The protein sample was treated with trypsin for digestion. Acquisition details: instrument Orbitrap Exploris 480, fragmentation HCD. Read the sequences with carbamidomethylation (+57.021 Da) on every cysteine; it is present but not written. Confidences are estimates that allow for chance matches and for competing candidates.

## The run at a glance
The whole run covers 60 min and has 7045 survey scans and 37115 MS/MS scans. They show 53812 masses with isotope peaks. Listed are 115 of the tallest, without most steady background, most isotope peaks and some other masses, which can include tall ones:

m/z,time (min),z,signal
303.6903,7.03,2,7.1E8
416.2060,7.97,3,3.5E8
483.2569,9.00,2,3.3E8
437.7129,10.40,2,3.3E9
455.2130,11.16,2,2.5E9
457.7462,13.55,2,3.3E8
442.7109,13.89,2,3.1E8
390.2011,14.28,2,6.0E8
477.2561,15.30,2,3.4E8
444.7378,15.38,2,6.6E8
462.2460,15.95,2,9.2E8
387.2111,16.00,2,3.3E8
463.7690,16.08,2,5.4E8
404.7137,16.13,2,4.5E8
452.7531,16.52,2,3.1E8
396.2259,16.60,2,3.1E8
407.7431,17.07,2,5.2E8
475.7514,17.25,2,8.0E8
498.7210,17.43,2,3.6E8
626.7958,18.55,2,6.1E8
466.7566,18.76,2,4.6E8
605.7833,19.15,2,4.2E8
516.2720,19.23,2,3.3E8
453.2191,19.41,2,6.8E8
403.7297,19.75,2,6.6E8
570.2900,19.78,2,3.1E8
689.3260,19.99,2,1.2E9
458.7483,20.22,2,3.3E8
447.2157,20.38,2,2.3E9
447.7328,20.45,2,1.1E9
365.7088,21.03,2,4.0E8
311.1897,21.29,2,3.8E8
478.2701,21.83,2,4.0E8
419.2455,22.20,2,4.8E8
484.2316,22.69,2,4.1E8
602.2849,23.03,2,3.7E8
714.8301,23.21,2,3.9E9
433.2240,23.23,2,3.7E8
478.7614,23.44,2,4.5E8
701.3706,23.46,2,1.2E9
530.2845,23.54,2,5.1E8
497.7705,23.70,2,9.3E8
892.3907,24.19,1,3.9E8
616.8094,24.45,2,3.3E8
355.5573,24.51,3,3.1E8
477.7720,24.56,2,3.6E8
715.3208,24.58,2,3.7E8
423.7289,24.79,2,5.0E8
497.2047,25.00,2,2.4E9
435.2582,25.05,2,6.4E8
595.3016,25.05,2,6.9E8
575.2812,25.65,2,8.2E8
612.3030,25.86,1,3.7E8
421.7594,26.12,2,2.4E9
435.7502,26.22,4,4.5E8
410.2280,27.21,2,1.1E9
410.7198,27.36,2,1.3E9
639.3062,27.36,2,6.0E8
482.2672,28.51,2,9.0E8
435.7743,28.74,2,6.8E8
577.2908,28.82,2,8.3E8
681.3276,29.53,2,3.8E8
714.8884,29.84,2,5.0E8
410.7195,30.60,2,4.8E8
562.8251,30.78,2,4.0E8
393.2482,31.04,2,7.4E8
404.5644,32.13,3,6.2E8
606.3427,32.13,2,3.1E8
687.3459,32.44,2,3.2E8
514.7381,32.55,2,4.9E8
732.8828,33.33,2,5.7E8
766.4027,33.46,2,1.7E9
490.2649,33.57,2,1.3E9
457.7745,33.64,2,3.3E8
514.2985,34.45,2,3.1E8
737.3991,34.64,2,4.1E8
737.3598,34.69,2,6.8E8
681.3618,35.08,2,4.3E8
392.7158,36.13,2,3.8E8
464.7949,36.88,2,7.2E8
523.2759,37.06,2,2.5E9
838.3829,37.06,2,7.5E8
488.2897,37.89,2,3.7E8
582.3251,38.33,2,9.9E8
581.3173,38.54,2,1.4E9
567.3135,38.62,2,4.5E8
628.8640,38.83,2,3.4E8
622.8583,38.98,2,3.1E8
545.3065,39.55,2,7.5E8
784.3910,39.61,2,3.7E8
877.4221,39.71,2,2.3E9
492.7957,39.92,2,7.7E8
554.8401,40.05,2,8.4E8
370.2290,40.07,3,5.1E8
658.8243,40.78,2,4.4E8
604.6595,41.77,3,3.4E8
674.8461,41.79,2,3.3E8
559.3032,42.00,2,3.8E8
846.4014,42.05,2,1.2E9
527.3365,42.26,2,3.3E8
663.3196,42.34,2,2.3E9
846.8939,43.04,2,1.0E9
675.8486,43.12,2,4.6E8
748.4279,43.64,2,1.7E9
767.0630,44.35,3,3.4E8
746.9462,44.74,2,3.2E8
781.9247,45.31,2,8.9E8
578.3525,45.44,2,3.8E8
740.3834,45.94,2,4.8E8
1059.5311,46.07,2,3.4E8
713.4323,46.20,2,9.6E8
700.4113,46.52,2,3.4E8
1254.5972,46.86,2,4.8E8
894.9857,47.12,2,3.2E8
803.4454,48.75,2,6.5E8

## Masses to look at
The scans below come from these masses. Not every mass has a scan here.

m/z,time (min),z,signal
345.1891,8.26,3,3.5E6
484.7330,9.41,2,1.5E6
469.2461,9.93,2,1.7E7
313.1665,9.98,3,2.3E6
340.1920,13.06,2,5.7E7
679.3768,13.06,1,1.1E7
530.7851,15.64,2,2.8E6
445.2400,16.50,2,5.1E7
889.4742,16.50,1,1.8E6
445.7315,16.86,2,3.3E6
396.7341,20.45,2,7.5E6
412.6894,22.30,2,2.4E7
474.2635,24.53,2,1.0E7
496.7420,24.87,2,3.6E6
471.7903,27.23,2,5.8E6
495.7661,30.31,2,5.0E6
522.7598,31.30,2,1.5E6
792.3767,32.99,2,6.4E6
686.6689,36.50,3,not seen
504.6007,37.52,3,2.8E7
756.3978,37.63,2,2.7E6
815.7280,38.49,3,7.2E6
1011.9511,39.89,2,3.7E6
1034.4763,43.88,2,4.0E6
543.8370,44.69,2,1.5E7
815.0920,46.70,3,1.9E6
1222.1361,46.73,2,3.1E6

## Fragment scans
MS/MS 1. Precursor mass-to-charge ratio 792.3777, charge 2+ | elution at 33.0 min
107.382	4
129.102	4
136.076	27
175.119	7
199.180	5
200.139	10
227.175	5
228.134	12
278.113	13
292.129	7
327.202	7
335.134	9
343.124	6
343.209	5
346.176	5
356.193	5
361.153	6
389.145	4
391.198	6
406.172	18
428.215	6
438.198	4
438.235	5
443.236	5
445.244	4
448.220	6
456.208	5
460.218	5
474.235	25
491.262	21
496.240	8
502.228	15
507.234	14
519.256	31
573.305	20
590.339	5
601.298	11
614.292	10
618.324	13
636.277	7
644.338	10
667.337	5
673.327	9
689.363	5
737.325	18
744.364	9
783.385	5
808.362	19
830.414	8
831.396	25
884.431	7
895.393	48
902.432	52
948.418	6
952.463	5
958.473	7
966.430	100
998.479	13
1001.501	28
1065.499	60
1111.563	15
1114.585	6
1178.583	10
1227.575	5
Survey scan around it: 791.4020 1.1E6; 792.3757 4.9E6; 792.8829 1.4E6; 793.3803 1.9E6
Best candidate: AGYNLVASATEGQM[+15.9949]R
Confidence in the match: confident, 99%
What each peak is: 136.076 = immonium Y, 175.119 = y1, 200.139 = int NL-CO, 228.134 = int NL, 278.113 = int YN, 292.129 = b3, 327.202 = int NLV, 335.134 = int GYN, 389.145 = b4-NH3, 391.198 = int YNL, 406.172 = b4, 443.236 = y4-CH4SO, 448.220 = int GYNL, 491.262 = a5, 502.228 = b5-NH3, 507.234 = y4, 519.256 = b5, 601.298 = b6-NH3, 618.324 = b6, 636.277 = y5, 673.327 = y6-CH4SO, 689.363 = b7, 737.325 = y6, 744.364 = y7-CH4SO, 808.362 = y7, 831.396 = y8-CH4SO, 895.393 = y8, 902.432 = y9-CH4SO, 948.418 = y9-H2O, 966.430 = y9, 1001.501 = y10-CH4SO, 1065.499 = y10, 1114.585 = y11-CH4SO, 1178.583 = y11

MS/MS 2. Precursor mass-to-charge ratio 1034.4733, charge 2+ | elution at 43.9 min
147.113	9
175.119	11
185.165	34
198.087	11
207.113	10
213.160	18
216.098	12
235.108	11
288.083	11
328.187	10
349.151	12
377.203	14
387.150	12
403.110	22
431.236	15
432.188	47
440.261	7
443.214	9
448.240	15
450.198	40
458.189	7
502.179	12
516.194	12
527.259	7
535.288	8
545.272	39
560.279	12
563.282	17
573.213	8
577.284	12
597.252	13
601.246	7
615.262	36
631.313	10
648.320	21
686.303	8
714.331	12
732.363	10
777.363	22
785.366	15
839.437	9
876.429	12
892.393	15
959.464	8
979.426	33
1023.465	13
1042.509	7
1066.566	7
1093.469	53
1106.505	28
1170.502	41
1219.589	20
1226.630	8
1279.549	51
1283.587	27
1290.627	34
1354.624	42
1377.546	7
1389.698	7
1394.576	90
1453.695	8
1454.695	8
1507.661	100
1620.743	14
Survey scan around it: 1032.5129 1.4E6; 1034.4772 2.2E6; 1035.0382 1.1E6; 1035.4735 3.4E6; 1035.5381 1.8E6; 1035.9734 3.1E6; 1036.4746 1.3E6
Best candidate: VLDDGDVAIM[+15.9949]M[+15.9949]VEAEATEK
Confidence in the match: confident, 99%
What each peak is: 147.113 = y1, 185.165 = a2, 213.160 = b2, 288.083 = int DDG, 328.187 = b3, 377.203 = y3, 387.150 = int DGDV, 403.110 = int DDGD, 443.214 = b4, 448.240 = y4, 577.284 = y5, 597.252 = b6-H2O, 615.262 = b6, 648.320 = y6, 714.331 = b7, 777.363 = y7, 785.366 = b8, 876.429 = y8, 959.464 = y9-CH4SO, 1023.465 = y9, 1106.505 = y10-CH4SO, 1170.502 = y10, 1219.589 = y11-CH4SO, 1283.587 = y11, 1290.627 = y12-CH4SO, 1354.624 = y12, 1389.698 = y13-CH4SO, 1453.695 = y13, 1454.695 = y13 13C
Likely also present: SFNTIIDWNSCTAEQQR (2+, m/z 1035.47): 175.119 = y1, 235.108 = b2, 349.151 = b3, 431.236 = y3, 450.198 = b4, 560.279 = y4, 563.282 = b5, 631.313 = y5, 732.363 = y6, 892.393 = y7, 979.426 = y8, 1093.469 = y9, 1279.549 = y10, 1394.576 = y11, 1507.661 = y12, 1620.743 = y13

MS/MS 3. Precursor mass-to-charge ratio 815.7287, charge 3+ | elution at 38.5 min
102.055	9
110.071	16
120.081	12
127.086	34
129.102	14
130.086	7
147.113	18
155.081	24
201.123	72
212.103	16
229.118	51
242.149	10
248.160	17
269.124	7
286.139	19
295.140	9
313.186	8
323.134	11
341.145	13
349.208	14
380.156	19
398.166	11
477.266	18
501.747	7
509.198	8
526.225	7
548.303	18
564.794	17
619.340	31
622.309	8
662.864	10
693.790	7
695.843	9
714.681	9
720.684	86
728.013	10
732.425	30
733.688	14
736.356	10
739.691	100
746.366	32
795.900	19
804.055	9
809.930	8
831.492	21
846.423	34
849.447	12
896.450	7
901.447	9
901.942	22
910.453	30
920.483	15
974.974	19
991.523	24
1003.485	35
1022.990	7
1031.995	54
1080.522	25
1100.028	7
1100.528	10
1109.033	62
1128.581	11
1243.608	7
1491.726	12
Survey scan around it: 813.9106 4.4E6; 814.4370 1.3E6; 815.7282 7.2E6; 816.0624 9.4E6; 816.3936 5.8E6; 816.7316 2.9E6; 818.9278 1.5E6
Best candidate: VEGPGGEQTVTFDHCVIAAGATTK
Confidence in the match: confident, 99%
What each peak is: 102.055 = immonium E, 110.071 = immonium H, 120.081 = immonium F, 127.086 = int GP-CO, 129.102 = y1-H2O, 130.086 = y1-NH3, 147.113 = y1, 155.081 = int GP, 201.123 = a2, 212.103 = int GPG, 229.118 = b2, 248.160 = y2, 269.124 = int GPGG, 286.139 = b3, 313.186 = int IAAG, 341.145 = int EGPG, 349.208 = y3, 477.266 = y5, 548.303 = y6, 564.794 = y11^2, 619.340 = y7, 622.309 = y12^2, 695.843 = y13^2, 720.684 = y21^3, 732.425 = y8, 739.691 = y22^3, 746.366 = y14^2, 795.900 = y15^2, 831.492 = y9, 846.423 = y16^2, 901.447 = y17-H2O^2, 901.942 = y17-NH3^2, 910.453 = y17^2, 974.974 = y18^2, 991.523 = y10, 1003.485 = y19^2, 1022.990 = y20-H2O^2, 1031.995 = y20^2, 1080.522 = y21^2, 1100.028 = y22-H2O^2, 1100.528 = y22-NH3^2, 1109.033 = y22^2, 1128.581 = y11, 1243.608 = y12, 1491.726 = y14

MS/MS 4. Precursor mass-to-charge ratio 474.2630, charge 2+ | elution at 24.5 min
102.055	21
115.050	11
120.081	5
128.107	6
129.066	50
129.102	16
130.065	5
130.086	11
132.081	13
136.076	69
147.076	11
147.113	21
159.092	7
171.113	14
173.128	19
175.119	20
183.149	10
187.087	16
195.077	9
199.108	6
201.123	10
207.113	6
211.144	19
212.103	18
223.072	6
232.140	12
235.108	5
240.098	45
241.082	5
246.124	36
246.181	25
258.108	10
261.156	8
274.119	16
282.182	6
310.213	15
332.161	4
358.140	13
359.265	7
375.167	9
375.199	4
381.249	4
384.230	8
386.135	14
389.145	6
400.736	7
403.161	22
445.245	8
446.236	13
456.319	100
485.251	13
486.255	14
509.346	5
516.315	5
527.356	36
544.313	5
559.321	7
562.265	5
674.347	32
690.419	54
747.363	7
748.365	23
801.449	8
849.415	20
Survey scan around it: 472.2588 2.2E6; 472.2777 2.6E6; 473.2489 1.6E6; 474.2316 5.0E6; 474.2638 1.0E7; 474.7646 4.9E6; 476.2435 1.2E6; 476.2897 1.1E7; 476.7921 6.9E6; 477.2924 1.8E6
Best candidate: EQYAPLVK
Confidence in the match: confident, 99%
What each peak is: 102.055 = a1, 129.102 = y1-H2O, 130.086 = y1-NH3, 136.076 = immonium Y, 147.113 = y1, 183.149 = int PL-CO, 207.113 = int YA-CO, 211.144 = int PL, 235.108 = int YA, 240.098 = b2-H2O, 241.082 = b2-NH3, 246.181 = y2, 258.108 = b2, 282.182 = int APL, 310.213 = int PLV, 332.161 = int YAP, 359.265 = y3, 381.249 = int APLV, 403.161 = b3-H2O, 445.245 = int YAPL, 456.319 = y4, 527.356 = y5, 690.419 = y6, 801.449 = y7-NH3

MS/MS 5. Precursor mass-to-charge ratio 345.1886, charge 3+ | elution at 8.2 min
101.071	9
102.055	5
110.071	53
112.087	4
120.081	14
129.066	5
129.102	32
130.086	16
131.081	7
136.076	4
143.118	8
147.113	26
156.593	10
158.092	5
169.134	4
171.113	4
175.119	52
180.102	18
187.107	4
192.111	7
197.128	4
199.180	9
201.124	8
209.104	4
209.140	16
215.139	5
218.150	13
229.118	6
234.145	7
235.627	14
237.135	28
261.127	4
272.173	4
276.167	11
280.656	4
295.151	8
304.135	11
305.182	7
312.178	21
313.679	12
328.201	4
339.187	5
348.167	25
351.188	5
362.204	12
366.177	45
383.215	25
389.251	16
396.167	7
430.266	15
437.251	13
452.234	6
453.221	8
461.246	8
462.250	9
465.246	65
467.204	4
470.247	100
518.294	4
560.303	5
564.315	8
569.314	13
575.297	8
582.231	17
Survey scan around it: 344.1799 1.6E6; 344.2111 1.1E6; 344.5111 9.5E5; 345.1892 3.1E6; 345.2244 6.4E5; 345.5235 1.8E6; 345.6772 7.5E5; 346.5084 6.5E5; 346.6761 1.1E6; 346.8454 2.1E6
Best candidate: HVEVVSAHR
Confidence in the match: confident, 99%
What each peak is: 102.055 = immonium E, 110.071 = immonium H, 112.087 = immonium R-NH3, 156.593 = y2^2, 158.092 = y1-NH3, 175.119 = y1, 187.107 = int VS, 192.111 = y3^2, 201.124 = int VE-CO, 209.104 = int AH, 209.140 = a2, 229.118 = int VE, 235.627 = y4^2, 237.135 = b2, 295.151 = y2-NH3, 312.178 = y2, 339.187 = prec-H2O^3, 348.167 = b3-H2O, 366.177 = b3, 383.215 = y3, 437.251 = a4, 452.234 = y4-H2O, 453.221 = y4-NH3, 465.246 = b4, 470.247 = y4, 564.315 = b5, 569.314 = y5

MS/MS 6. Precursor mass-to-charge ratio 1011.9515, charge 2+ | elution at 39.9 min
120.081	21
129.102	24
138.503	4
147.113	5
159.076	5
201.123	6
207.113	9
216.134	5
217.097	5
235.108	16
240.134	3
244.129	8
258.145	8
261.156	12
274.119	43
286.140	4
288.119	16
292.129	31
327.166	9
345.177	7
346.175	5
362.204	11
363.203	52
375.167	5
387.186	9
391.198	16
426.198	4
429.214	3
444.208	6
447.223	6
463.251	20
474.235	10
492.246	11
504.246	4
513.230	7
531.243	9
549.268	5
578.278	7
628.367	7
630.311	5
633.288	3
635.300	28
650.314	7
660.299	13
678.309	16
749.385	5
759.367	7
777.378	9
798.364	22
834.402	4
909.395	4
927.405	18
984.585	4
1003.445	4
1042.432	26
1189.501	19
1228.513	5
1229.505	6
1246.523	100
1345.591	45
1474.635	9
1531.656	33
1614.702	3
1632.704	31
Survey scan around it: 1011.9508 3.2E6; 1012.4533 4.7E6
Best candidate: FSGVTGEVGFDEYGDTTNK
Confidence in the match: confident, 99%
What each peak is: 120.081 = immonium F, 129.102 = y1-H2O, 147.113 = y1, 159.076 = int TG, 201.123 = int VT, 207.113 = a2, 217.097 = b2-H2O, 235.108 = b2, 240.134 = int GVT-H2O, 244.129 = y2-NH3, 258.145 = int GVT, 261.156 = y2, 274.119 = b3-H2O, 286.140 = int GEV, 288.119 = int TGE, 292.129 = b3, 345.177 = y3-NH3, 362.204 = y3, 363.203 = a4, 387.186 = int VTGE, 391.198 = b4, 463.251 = y4, 474.235 = b5-H2O, 492.246 = b5, 549.268 = b6, 578.278 = y5, 635.300 = y6, 650.314 = a7, 660.299 = b7-H2O, 678.309 = b7, 749.385 = a8, 759.367 = b8-H2O, 777.378 = b8, 798.364 = y7, 834.402 = b9, 909.395 = y8-H2O, 927.405 = y8, 1003.445 = prec-NH3^2, 1042.432 = y9, 1189.501 = y10, 1228.513 = y11-H2O, 1229.505 = y11-NH3, 1246.523 = y11, 1345.591 = y12, 1474.635 = y13, 1531.656 = y14, 1614.702 = y15-H2O, 1632.704 = y15

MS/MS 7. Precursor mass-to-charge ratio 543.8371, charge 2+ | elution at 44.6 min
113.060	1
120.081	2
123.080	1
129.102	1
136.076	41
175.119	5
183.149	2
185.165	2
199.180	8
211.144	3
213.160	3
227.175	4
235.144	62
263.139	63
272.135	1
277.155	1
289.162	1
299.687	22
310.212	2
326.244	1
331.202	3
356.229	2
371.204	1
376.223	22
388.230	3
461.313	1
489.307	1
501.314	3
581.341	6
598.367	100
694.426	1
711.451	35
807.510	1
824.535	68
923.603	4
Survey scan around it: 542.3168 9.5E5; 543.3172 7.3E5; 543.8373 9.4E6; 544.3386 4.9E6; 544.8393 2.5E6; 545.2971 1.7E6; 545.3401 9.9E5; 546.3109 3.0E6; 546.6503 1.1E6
Best candidate: YVILPLVNR
Confidence in the match: confident, 99%
What each peak is: 136.076 = immonium Y, 175.119 = y1, 183.149 = int LP-CO, 185.165 = int VI-CO, 199.180 = int IL-CO, 211.144 = int LP, 213.160 = int VI, 227.175 = int IL, 235.144 = a2, 263.139 = b2, 272.135 = y2-NH3, 289.162 = y2, 299.687 = y5^2, 310.212 = int PLV, 326.244 = int VIL, 356.229 = y6^2, 371.204 = y3-NH3, 376.223 = b3, 388.230 = y3, 461.313 = a4, 489.307 = b4, 501.314 = y4, 581.341 = y5-NH3, 598.367 = y5, 694.426 = y6-NH3, 711.451 = y6, 807.510 = y7-NH3, 824.535 = y7, 923.603 = y8

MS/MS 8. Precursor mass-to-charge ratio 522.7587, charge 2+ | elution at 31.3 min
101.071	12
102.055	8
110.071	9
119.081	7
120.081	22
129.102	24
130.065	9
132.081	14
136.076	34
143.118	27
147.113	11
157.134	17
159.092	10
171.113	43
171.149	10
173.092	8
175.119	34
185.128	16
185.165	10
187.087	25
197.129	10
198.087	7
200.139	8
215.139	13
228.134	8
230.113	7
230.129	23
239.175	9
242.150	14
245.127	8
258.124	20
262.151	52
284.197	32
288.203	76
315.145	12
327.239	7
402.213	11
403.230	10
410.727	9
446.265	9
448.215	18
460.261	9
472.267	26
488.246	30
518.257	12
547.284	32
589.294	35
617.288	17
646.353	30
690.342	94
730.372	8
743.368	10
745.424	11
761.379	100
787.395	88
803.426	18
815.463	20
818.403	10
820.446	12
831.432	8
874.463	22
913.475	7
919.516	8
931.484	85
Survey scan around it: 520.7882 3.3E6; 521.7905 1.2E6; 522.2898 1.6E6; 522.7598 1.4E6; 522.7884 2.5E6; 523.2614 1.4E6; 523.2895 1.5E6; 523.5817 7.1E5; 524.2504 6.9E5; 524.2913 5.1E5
Best candidate: AWGLEPESR
Confidence in the match: confident, 99%
What each peak is: 102.055 = immonium E, 159.092 = immonium W, 175.119 = y1, 230.129 = a2, 245.127 = y2-NH3, 258.124 = b2, 262.151 = y2, 315.145 = b3, 488.246 = y4, 617.288 = y5, 730.372 = y6, 787.395 = y7
Likely also present: IGLATADDIR (2+, m/z 522.79): 171.113 = b2, 284.197 = b3, 288.203 = y2, 403.230 = y3, 518.257 = y4, 589.294 = y5, 690.342 = y6, 761.379 = y7, 874.463 = y8, 931.484 = y9

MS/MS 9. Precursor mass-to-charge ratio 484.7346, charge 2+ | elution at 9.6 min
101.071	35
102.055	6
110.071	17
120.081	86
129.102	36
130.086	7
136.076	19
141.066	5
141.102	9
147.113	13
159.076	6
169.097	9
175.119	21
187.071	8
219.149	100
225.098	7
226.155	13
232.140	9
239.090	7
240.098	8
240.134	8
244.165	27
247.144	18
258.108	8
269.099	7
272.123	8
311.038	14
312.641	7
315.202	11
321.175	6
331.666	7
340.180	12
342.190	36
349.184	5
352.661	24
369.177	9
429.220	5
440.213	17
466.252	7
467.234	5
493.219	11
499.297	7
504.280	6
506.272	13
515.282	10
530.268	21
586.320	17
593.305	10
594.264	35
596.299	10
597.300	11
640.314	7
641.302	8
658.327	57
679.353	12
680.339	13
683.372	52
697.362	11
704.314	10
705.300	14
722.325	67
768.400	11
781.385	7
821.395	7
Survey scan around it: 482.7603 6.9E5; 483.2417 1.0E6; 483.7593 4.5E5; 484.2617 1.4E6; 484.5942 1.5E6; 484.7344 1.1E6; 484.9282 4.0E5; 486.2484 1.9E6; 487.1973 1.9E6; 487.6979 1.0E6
Best candidate: FVQTNM[+15.9949]GR
Confidence in the match: confident, 99%
What each peak is: 101.071 = immonium Q, 120.081 = immonium F, 175.119 = y1, 219.149 = a2, 232.140 = y2, 247.144 = b2, 352.661 = y6-H2O^2, 429.220 = y4-CH4SO, 493.219 = y4, 530.268 = y5-CH4SO, 594.264 = y5, 658.327 = y6-CH4SO, 704.314 = y6-H2O, 705.300 = y6-NH3, 722.325 = y6, 821.395 = y7
Likely also present: KPQQQSAPAAEAPK (3+, m/z 484.26): 147.113 = y1, 226.155 = b2, 244.165 = y2, 315.202 = y3, 515.282 = y5, 586.320 = y6, 683.372 = y7, 697.362 = b6, 768.400 = b7

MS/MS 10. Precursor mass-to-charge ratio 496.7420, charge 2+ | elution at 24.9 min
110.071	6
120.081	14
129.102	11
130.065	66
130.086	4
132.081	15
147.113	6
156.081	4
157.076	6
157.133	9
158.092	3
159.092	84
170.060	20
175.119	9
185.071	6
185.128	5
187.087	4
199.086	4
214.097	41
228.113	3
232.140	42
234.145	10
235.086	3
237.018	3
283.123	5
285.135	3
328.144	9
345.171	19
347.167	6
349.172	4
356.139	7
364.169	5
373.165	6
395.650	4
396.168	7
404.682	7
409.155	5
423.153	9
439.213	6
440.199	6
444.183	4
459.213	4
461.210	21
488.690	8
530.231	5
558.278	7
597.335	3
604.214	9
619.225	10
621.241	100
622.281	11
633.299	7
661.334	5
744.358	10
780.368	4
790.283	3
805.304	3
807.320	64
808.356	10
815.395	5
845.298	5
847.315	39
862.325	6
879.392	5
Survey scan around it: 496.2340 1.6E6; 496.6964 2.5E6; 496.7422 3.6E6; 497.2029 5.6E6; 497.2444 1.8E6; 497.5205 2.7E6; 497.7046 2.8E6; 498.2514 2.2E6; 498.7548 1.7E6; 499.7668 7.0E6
Best candidate: LAWYM[+15.9949]HR
Confidence in the match: confident, 98%
What each peak is: 110.071 = immonium H, 157.133 = a2, 158.092 = y1-NH3, 159.092 = immonium W, 175.119 = y1, 185.128 = b2, 396.168 = y5-NH3^2, 404.682 = y5^2, 440.199 = y6^2, 459.213 = y3, 558.278 = y4-CH4SO, 622.281 = y4, 744.358 = y5-CH4SO, 808.356 = y5, 815.395 = y6-CH4SO, 879.392 = y6

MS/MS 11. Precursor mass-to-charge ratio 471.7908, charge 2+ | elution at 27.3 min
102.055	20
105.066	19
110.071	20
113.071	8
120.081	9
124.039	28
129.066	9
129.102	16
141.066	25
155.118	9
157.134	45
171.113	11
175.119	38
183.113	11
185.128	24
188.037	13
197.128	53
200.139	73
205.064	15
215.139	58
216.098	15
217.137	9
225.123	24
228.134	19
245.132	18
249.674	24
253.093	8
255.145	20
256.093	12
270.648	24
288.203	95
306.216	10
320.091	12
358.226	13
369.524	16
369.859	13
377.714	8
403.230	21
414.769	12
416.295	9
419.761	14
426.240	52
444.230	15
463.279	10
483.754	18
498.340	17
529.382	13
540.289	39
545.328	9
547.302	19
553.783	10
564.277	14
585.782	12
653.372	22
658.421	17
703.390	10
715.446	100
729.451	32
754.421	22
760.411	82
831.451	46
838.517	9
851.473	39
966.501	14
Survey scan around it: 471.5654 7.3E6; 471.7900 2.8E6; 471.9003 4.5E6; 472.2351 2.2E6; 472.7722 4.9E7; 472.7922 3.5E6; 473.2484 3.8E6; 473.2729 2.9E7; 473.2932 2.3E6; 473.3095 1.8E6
Best candidate: NLGEILKR
Confidence in the match: confident, 98%
What each peak is: 102.055 = immonium E, 175.119 = y1, 200.139 = a2, 228.134 = b2, 358.226 = y6^2, 414.769 = y7^2, 416.295 = y3, 463.279 = prec-NH3^2, 529.382 = y4, 658.421 = y5, 715.446 = y6
Likely also present: ELGM[+15.9949]DPTIHDIR (3+, m/z 471.57): 288.203 = y2, 403.230 = y3, 540.289 = y4, 653.372 = y5, 754.421 = y6, 851.473 = y7, 966.501 = y8

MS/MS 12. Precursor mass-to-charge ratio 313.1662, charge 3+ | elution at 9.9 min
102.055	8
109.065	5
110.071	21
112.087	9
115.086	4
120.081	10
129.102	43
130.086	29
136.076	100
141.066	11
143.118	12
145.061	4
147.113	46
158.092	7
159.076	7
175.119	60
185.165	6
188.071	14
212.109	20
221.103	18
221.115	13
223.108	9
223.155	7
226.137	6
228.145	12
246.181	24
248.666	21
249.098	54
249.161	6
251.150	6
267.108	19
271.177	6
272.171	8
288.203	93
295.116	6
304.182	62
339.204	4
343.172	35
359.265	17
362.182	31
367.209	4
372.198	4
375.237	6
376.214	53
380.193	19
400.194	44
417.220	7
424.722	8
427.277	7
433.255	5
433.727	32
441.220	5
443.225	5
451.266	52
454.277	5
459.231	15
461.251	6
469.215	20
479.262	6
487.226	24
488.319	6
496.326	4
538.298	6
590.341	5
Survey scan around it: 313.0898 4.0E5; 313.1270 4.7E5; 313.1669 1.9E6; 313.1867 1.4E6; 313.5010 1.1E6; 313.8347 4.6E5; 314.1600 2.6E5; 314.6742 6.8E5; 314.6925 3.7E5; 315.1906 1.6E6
Best candidate: RADGSYIR
Confidence in the match: confident, 99%
What each peak is: 112.087 = immonium R-NH3, 136.076 = immonium Y, 158.092 = y1-NH3, 175.119 = y1, 226.137 = y3^2, 228.145 = b2, 271.177 = y2-NH3, 288.203 = y2, 343.172 = b3, 372.198 = a4, 400.194 = b4, 433.255 = y3-H2O, 451.266 = y3, 459.231 = a5, 469.215 = b5-H2O, 487.226 = b5, 538.298 = y4

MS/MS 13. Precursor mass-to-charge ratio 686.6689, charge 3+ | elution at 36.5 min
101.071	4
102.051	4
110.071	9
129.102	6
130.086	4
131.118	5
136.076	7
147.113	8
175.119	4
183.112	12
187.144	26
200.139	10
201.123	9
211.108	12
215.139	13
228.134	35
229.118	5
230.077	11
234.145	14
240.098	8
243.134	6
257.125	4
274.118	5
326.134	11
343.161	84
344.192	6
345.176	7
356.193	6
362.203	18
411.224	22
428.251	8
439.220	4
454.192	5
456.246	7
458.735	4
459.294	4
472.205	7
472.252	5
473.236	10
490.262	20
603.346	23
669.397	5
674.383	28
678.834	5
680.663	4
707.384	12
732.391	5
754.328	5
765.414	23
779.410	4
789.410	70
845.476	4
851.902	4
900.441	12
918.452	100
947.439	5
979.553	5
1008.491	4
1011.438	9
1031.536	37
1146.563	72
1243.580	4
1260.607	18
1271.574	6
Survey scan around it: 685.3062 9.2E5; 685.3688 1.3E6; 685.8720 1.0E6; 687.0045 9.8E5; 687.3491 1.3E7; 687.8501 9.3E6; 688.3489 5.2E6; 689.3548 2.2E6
Best candidate: QQVDVINHLTGEAM[+15.9949]TETR
Confidence in the match: tentative, 60%
What each peak is: 101.071 = a1, 110.071 = immonium H, 175.119 = y1, 240.098 = b2-NH3, 257.125 = b2, 356.193 = b3, 454.192 = b4-NH3, 458.735 = b8-H2O^2, 680.663 = prec-H2O^3, 779.410 = b7-H2O, 851.902 = y15^2, 947.439 = y9-CH4SO, 1011.438 = y9, 1243.580 = y11-H2O

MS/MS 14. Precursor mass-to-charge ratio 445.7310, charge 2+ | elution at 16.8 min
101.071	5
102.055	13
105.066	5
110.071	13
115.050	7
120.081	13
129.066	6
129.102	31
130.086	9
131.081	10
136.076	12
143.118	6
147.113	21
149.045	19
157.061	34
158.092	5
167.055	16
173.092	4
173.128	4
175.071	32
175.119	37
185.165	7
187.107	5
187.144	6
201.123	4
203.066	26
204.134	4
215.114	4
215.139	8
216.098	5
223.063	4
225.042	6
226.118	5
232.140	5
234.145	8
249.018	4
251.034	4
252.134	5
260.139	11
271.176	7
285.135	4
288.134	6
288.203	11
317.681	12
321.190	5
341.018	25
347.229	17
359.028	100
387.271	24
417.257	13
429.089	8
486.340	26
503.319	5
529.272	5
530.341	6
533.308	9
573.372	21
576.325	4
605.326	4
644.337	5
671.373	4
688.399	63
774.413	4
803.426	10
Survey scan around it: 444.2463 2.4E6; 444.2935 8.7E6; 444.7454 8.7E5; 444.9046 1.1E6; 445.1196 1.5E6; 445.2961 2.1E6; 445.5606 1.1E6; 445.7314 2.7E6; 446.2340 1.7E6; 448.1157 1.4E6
Best candidate: SDN[+0.9840]SVVLR
Confidence in the match: confident, 99%
What each peak is: 158.092 = y1-NH3, 175.071 = a2, 175.119 = y1, 203.066 = b2, 271.176 = y2-NH3, 288.203 = y2, 387.271 = y3, 486.340 = y4, 573.372 = y5, 671.373 = y6-NH3, 688.399 = y6, 803.426 = y7

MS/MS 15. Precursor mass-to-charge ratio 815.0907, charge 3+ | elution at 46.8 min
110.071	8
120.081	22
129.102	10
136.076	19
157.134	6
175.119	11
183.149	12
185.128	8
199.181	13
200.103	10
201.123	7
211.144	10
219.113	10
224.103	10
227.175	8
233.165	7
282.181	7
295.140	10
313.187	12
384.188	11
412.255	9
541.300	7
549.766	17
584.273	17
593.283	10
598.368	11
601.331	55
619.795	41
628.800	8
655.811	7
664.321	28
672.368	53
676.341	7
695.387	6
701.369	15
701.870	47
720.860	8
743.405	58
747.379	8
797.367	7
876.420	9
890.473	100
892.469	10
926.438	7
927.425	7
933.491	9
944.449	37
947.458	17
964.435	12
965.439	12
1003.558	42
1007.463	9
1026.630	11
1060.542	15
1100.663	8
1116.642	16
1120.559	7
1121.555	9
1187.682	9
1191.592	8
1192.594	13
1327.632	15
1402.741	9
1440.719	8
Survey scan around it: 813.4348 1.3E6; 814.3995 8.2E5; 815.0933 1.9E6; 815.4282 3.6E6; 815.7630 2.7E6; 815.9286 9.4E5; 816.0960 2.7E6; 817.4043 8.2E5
Best candidate: QALVEQM[+15.9949]QPGSAALIFAAPEVTR
Confidence in the match: confident, 99%
What each peak is: 120.081 = immonium F, 157.134 = int AL-CO, 175.119 = y1, 185.128 = int AL, 199.181 = int LI-CO, 200.103 = b2, 201.123 = int VT, 219.113 = int FA, 227.175 = int LI, 313.187 = b3, 384.188 = int PGSAA, 412.255 = b4, 541.300 = b5, 601.331 = y5, 672.368 = y6, 743.405 = y7, 890.473 = y8, 926.438 = b8-H2O, 927.425 = b8-NH3, 944.449 = b8, 1003.558 = y9, 1116.642 = y10, 1121.555 = b11-CH4SO, 1187.682 = y11, 1192.594 = b12-CH4SO, 1327.632 = b13, 1440.719 = b14

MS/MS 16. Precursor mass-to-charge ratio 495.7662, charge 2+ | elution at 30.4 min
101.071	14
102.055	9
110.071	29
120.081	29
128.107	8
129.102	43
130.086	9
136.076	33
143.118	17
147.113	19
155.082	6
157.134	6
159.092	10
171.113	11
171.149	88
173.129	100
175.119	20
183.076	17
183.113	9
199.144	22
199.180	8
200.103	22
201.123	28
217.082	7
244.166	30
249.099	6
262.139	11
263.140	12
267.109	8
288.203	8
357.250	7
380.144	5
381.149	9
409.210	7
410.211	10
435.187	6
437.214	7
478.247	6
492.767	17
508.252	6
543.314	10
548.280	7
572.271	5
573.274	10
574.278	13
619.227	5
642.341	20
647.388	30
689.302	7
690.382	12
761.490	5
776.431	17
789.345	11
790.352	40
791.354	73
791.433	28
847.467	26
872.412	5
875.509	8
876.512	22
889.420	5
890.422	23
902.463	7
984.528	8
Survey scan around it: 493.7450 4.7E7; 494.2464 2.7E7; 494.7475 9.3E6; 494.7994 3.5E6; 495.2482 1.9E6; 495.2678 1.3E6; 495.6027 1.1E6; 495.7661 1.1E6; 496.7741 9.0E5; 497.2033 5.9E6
Best candidate: AQTFADLPK
Confidence in the match: confident, 99%
What each peak is: 101.071 = immonium Q, 120.081 = immonium F, 129.102 = y1-H2O, 130.086 = y1-NH3, 147.113 = y1, 183.076 = b2-NH3, 200.103 = b2, 244.166 = y2, 357.250 = y3, 543.314 = y5, 690.382 = y6, 791.433 = y7, 902.463 = y8-NH3

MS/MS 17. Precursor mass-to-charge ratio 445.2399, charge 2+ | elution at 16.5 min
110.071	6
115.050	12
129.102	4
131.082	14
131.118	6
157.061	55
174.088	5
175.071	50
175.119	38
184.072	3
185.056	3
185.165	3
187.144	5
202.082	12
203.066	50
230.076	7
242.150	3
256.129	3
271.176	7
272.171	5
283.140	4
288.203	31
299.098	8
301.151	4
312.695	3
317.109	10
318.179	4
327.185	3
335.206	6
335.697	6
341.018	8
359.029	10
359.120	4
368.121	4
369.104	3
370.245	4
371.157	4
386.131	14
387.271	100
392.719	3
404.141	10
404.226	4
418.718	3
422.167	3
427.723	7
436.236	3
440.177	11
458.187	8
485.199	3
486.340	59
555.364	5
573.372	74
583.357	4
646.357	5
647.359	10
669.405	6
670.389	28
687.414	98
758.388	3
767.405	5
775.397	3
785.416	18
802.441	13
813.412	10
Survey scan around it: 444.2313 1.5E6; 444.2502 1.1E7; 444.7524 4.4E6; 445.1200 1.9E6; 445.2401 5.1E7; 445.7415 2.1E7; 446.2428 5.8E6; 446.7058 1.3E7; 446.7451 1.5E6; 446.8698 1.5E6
Relative to scan 14, the neutral mass is about 0.98 Da lighter. Shared peaks include scan 14's b2, y1, y2, y3, y4 and y5. Moved by the same mass: that scan's y6 to 687.414, y7 to 802.441.
Best candidate: SDNSVVLR
Confidence in the match: confident, 99%
What each peak is: 174.088 = int NS-CO, 175.071 = a2, 175.119 = y1, 184.072 = int NS-H2O, 185.056 = b2-H2O, 202.082 = int NS, 203.066 = b2, 230.076 = int DN, 271.176 = y2-NH3, 283.140 = int NSV-H2O, 288.203 = y2, 299.098 = b3-H2O, 301.151 = int NSV, 317.109 = b3, 335.206 = y6-H2O^2, 335.697 = y6-NH3^2, 370.245 = y3-NH3, 386.131 = b4-H2O, 387.271 = y3, 392.719 = y7-H2O^2, 404.141 = b4, 436.236 = prec-H2O^2, 485.199 = b5-H2O, 486.340 = y4, 555.364 = y5-H2O, 573.372 = y5, 669.405 = y6-H2O, 670.389 = y6-NH3, 687.414 = y6, 785.416 = y7-NH3, 802.441 = y7

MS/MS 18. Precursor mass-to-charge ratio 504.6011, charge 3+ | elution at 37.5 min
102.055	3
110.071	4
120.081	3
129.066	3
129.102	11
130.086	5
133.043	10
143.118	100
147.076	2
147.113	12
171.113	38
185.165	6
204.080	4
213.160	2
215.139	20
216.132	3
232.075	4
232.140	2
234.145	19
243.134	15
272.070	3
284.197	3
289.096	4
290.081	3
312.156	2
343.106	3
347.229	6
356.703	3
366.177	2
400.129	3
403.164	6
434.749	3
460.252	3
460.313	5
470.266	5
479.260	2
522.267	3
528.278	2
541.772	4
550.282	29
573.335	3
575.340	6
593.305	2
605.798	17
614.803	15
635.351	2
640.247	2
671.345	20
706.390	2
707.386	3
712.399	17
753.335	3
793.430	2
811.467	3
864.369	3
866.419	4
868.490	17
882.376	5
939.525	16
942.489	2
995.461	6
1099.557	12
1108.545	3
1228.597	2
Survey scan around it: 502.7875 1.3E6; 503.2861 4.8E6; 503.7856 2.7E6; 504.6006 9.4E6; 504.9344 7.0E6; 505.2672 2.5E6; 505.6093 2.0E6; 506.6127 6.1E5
Best candidate: AVLECAGVHDILSK
Confidence in the match: confident, 99%
What each peak is: 102.055 = immonium E, 110.071 = immonium H, 129.066 = int AG, 129.102 = y1-H2O, 130.086 = y1-NH3, 133.043 = immonium C(cam), 143.118 = a2, 147.113 = y1, 171.113 = b2, 185.165 = int VL-CO, 204.080 = int CA-CO, 213.160 = int VL, 215.139 = int LE-CO, 216.132 = y2-H2O, 232.075 = int CA, 234.145 = y2, 243.134 = int LE, 272.070 = int EC-H2O, 284.197 = b3, 289.096 = int CAG, 290.081 = int EC, 347.229 = y3, 356.703 = y6^2, 366.177 = int HDI, 403.164 = int LEC, 434.749 = y8^2, 460.313 = y4, 470.266 = y9^2, 479.260 = int HDIL, 541.772 = y10-NH3^2, 550.282 = y10^2, 575.340 = y5, 605.798 = y11-H2O^2, 614.803 = y11^2, 671.345 = y12^2, 712.399 = y6, 811.467 = y7, 868.490 = y8, 939.525 = y9, 1099.557 = y10, 1228.597 = y11

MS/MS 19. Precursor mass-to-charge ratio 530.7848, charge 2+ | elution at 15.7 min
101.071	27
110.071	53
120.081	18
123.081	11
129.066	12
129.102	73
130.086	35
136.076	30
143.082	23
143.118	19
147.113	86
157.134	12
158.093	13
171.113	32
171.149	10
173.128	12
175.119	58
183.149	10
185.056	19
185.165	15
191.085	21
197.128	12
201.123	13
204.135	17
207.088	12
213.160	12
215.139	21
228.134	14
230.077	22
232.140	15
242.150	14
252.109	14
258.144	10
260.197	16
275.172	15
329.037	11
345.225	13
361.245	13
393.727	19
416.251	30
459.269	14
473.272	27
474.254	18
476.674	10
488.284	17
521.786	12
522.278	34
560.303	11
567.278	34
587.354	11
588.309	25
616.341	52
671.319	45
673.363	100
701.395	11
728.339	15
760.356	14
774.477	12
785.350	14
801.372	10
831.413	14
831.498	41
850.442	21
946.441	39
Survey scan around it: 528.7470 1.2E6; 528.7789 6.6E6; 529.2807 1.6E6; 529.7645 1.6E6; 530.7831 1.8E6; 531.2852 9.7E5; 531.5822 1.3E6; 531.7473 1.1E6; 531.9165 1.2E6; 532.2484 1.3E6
Best candidate: DNGGDKLTIK
Confidence in the match: confident, 99%
What each peak is: 129.102 = y1-H2O, 130.086 = y1-NH3, 147.113 = y1, 230.077 = b2, 260.197 = y2, 361.245 = y3, 416.251 = y8^2, 473.272 = y9^2, 521.786 = prec-H2O^2, 522.278 = prec-NH3^2, 774.477 = y7, 801.372 = b8, 831.498 = y8

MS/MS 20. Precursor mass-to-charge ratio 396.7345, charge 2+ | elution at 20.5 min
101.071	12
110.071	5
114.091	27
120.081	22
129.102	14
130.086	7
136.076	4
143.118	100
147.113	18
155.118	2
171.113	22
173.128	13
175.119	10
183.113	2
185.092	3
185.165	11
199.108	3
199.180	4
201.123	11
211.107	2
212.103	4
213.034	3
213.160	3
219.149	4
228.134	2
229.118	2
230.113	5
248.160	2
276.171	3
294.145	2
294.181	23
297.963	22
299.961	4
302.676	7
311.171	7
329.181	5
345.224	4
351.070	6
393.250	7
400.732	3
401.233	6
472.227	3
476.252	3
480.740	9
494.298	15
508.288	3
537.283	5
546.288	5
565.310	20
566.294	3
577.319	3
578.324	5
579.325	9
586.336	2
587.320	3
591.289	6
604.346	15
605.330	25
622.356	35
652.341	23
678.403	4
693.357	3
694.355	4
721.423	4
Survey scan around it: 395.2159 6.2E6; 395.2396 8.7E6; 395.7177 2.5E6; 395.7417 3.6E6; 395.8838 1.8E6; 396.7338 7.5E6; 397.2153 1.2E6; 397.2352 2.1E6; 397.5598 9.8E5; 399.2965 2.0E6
Best candidate: AVQTVFK
Confidence in the match: confident, 99%
What each peak is: 101.071 = immonium Q, 120.081 = immonium F, 129.102 = y1-H2O, 130.086 = y1-NH3, 143.118 = a2, 147.113 = y1, 171.113 = b2, 173.128 = int TV-CO, 183.113 = int TV-H2O, 201.123 = int TV, 212.103 = int QT-H2O, 228.134 = int VQ, 230.113 = int QT, 276.171 = y2-H2O, 294.181 = y2, 302.676 = y5-H2O^2, 311.171 = int VQT-H2O, 329.181 = int VQT, 393.250 = y3, 476.252 = int QTVF, 494.298 = y4, 604.346 = y5-H2O, 605.330 = y5-NH3, 622.356 = y5, 721.423 = y6

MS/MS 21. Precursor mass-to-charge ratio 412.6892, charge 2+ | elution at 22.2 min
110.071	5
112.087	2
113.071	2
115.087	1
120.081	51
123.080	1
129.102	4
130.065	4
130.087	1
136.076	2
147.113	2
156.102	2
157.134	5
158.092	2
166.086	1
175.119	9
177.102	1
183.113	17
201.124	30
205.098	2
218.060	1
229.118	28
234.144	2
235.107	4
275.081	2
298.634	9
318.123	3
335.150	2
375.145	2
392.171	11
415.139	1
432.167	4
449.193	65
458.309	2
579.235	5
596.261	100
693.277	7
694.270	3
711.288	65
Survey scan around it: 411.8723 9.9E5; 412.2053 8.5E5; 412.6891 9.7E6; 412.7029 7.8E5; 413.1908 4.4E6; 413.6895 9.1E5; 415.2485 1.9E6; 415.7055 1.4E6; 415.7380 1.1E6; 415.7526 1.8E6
Best candidate: LDFGGCR
Confidence in the match: confident, 99%
What each peak is: 112.087 = immonium R-NH3, 120.081 = immonium F, 158.092 = y1-NH3, 175.119 = y1, 177.102 = int FG-CO, 201.124 = a2, 205.098 = int FG, 218.060 = int GC, 229.118 = b2, 275.081 = int GGC, 298.634 = y5^2, 318.123 = y2-NH3, 335.150 = y2, 375.145 = y3-NH3, 392.171 = y3, 432.167 = y4-NH3, 449.193 = y4, 579.235 = y5-NH3, 596.261 = y5, 693.277 = y6-H2O, 711.288 = y6

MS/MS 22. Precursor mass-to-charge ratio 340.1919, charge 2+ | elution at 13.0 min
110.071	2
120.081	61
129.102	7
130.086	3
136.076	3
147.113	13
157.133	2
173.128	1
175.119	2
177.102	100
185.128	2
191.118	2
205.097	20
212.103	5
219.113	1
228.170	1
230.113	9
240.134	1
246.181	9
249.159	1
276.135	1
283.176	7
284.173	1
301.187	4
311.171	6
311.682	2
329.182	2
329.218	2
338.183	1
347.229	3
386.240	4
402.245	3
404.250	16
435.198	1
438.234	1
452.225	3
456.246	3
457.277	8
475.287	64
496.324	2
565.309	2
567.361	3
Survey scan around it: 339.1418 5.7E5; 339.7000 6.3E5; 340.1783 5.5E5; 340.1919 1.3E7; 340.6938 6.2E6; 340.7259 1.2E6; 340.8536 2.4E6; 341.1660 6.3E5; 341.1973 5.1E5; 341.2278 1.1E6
Best candidate: GFAGTVK
Confidence in the match: confident, 99%
What each peak is: 120.081 = immonium F, 129.102 = y1-H2O, 130.086 = y1-NH3, 147.113 = y1, 177.102 = a2, 191.118 = int FA-CO, 205.097 = b2, 212.103 = int AGT-H2O, 219.113 = int FA, 228.170 = y2-H2O, 230.113 = int AGT, 246.181 = y2, 276.135 = b3, 311.682 = y6^2, 329.182 = int AGTV, 329.218 = y3-H2O, 347.229 = y3, 386.240 = y4-H2O, 404.250 = y4, 457.277 = y5-H2O, 475.287 = y5

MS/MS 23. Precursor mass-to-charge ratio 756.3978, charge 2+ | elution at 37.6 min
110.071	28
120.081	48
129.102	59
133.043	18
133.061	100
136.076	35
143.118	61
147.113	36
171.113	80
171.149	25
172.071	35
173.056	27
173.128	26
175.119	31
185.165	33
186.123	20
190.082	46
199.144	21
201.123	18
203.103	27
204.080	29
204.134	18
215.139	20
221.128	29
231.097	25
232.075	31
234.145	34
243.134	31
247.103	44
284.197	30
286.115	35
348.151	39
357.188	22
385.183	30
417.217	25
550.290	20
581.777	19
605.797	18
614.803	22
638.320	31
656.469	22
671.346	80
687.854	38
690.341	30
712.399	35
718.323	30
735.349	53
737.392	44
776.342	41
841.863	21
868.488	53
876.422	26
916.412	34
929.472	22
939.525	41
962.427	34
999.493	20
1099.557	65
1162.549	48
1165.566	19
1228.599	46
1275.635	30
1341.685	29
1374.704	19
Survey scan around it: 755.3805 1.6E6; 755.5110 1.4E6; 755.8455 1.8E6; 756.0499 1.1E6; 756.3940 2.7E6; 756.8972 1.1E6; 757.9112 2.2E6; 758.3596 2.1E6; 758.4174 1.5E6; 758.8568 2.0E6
Same neutral mass as scan 18, at another charge and at about the same time. Recurring here: that scan's y2, y6, y8, y9, y10, y11, y11^2 and y12^2.
Best candidate: AVLECAGVHDILSK
Confidence in the match: confident, 99%
What each peak is: 110.071 = immonium H, 129.102 = y1-H2O, 133.043 = immonium C(cam), 143.118 = a2, 147.113 = y1, 171.113 = b2, 234.145 = y2, 284.197 = b3, 605.797 = y11-H2O^2, 614.803 = y11^2, 671.346 = y12^2, 712.399 = y6, 868.488 = y8, 939.525 = y9, 1099.557 = y10, 1165.566 = b11, 1228.599 = y11, 1341.685 = y12

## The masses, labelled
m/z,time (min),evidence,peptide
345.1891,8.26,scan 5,HVEVVSAHR
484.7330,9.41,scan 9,FVQTNM[+15.9949]GR
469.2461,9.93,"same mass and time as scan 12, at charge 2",RADGSYIR
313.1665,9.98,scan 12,RADGSYIR
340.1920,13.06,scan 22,GFAGTVK
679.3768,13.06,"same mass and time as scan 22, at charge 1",GFAGTVK
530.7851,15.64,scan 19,DNGGDKLTIK
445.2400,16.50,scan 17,SDNSVVLR
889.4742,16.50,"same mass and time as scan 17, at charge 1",SDNSVVLR
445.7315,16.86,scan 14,SDN[+0.9840]SVVLR
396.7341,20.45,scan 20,AVQTVFK
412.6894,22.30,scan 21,LDFGGCR
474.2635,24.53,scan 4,EQYAPLVK
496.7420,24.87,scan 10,LAWYM[+15.9949]HR
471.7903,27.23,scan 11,NLGEILKR
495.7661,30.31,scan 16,AQTFADLPK
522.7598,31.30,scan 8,AWGLEPESR
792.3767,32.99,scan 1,AGYNLVASATEGQM[+15.9949]R
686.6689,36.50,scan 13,QQVDVINHLTGEAM[+15.9949]TETR (uncertain)
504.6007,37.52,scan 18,AVLECAGVHDILSK
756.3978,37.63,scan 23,AVLECAGVHDILSK
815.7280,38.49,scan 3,VEGPGGEQTVTFDHCVIAAGATTK
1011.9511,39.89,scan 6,FSGVTGEVGFDEYGDTTNK
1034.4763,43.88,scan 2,VLDDGDVAIM[+15.9949]M[+15.9949]VEAEATEK
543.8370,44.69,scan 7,YVILPLVNR
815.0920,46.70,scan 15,QALVEQM[+15.9949]QPGSAALIFAAPEVTR
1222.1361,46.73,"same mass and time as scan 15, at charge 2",QALVEQM[+15.9949]QPGSAALIFAAPEVTR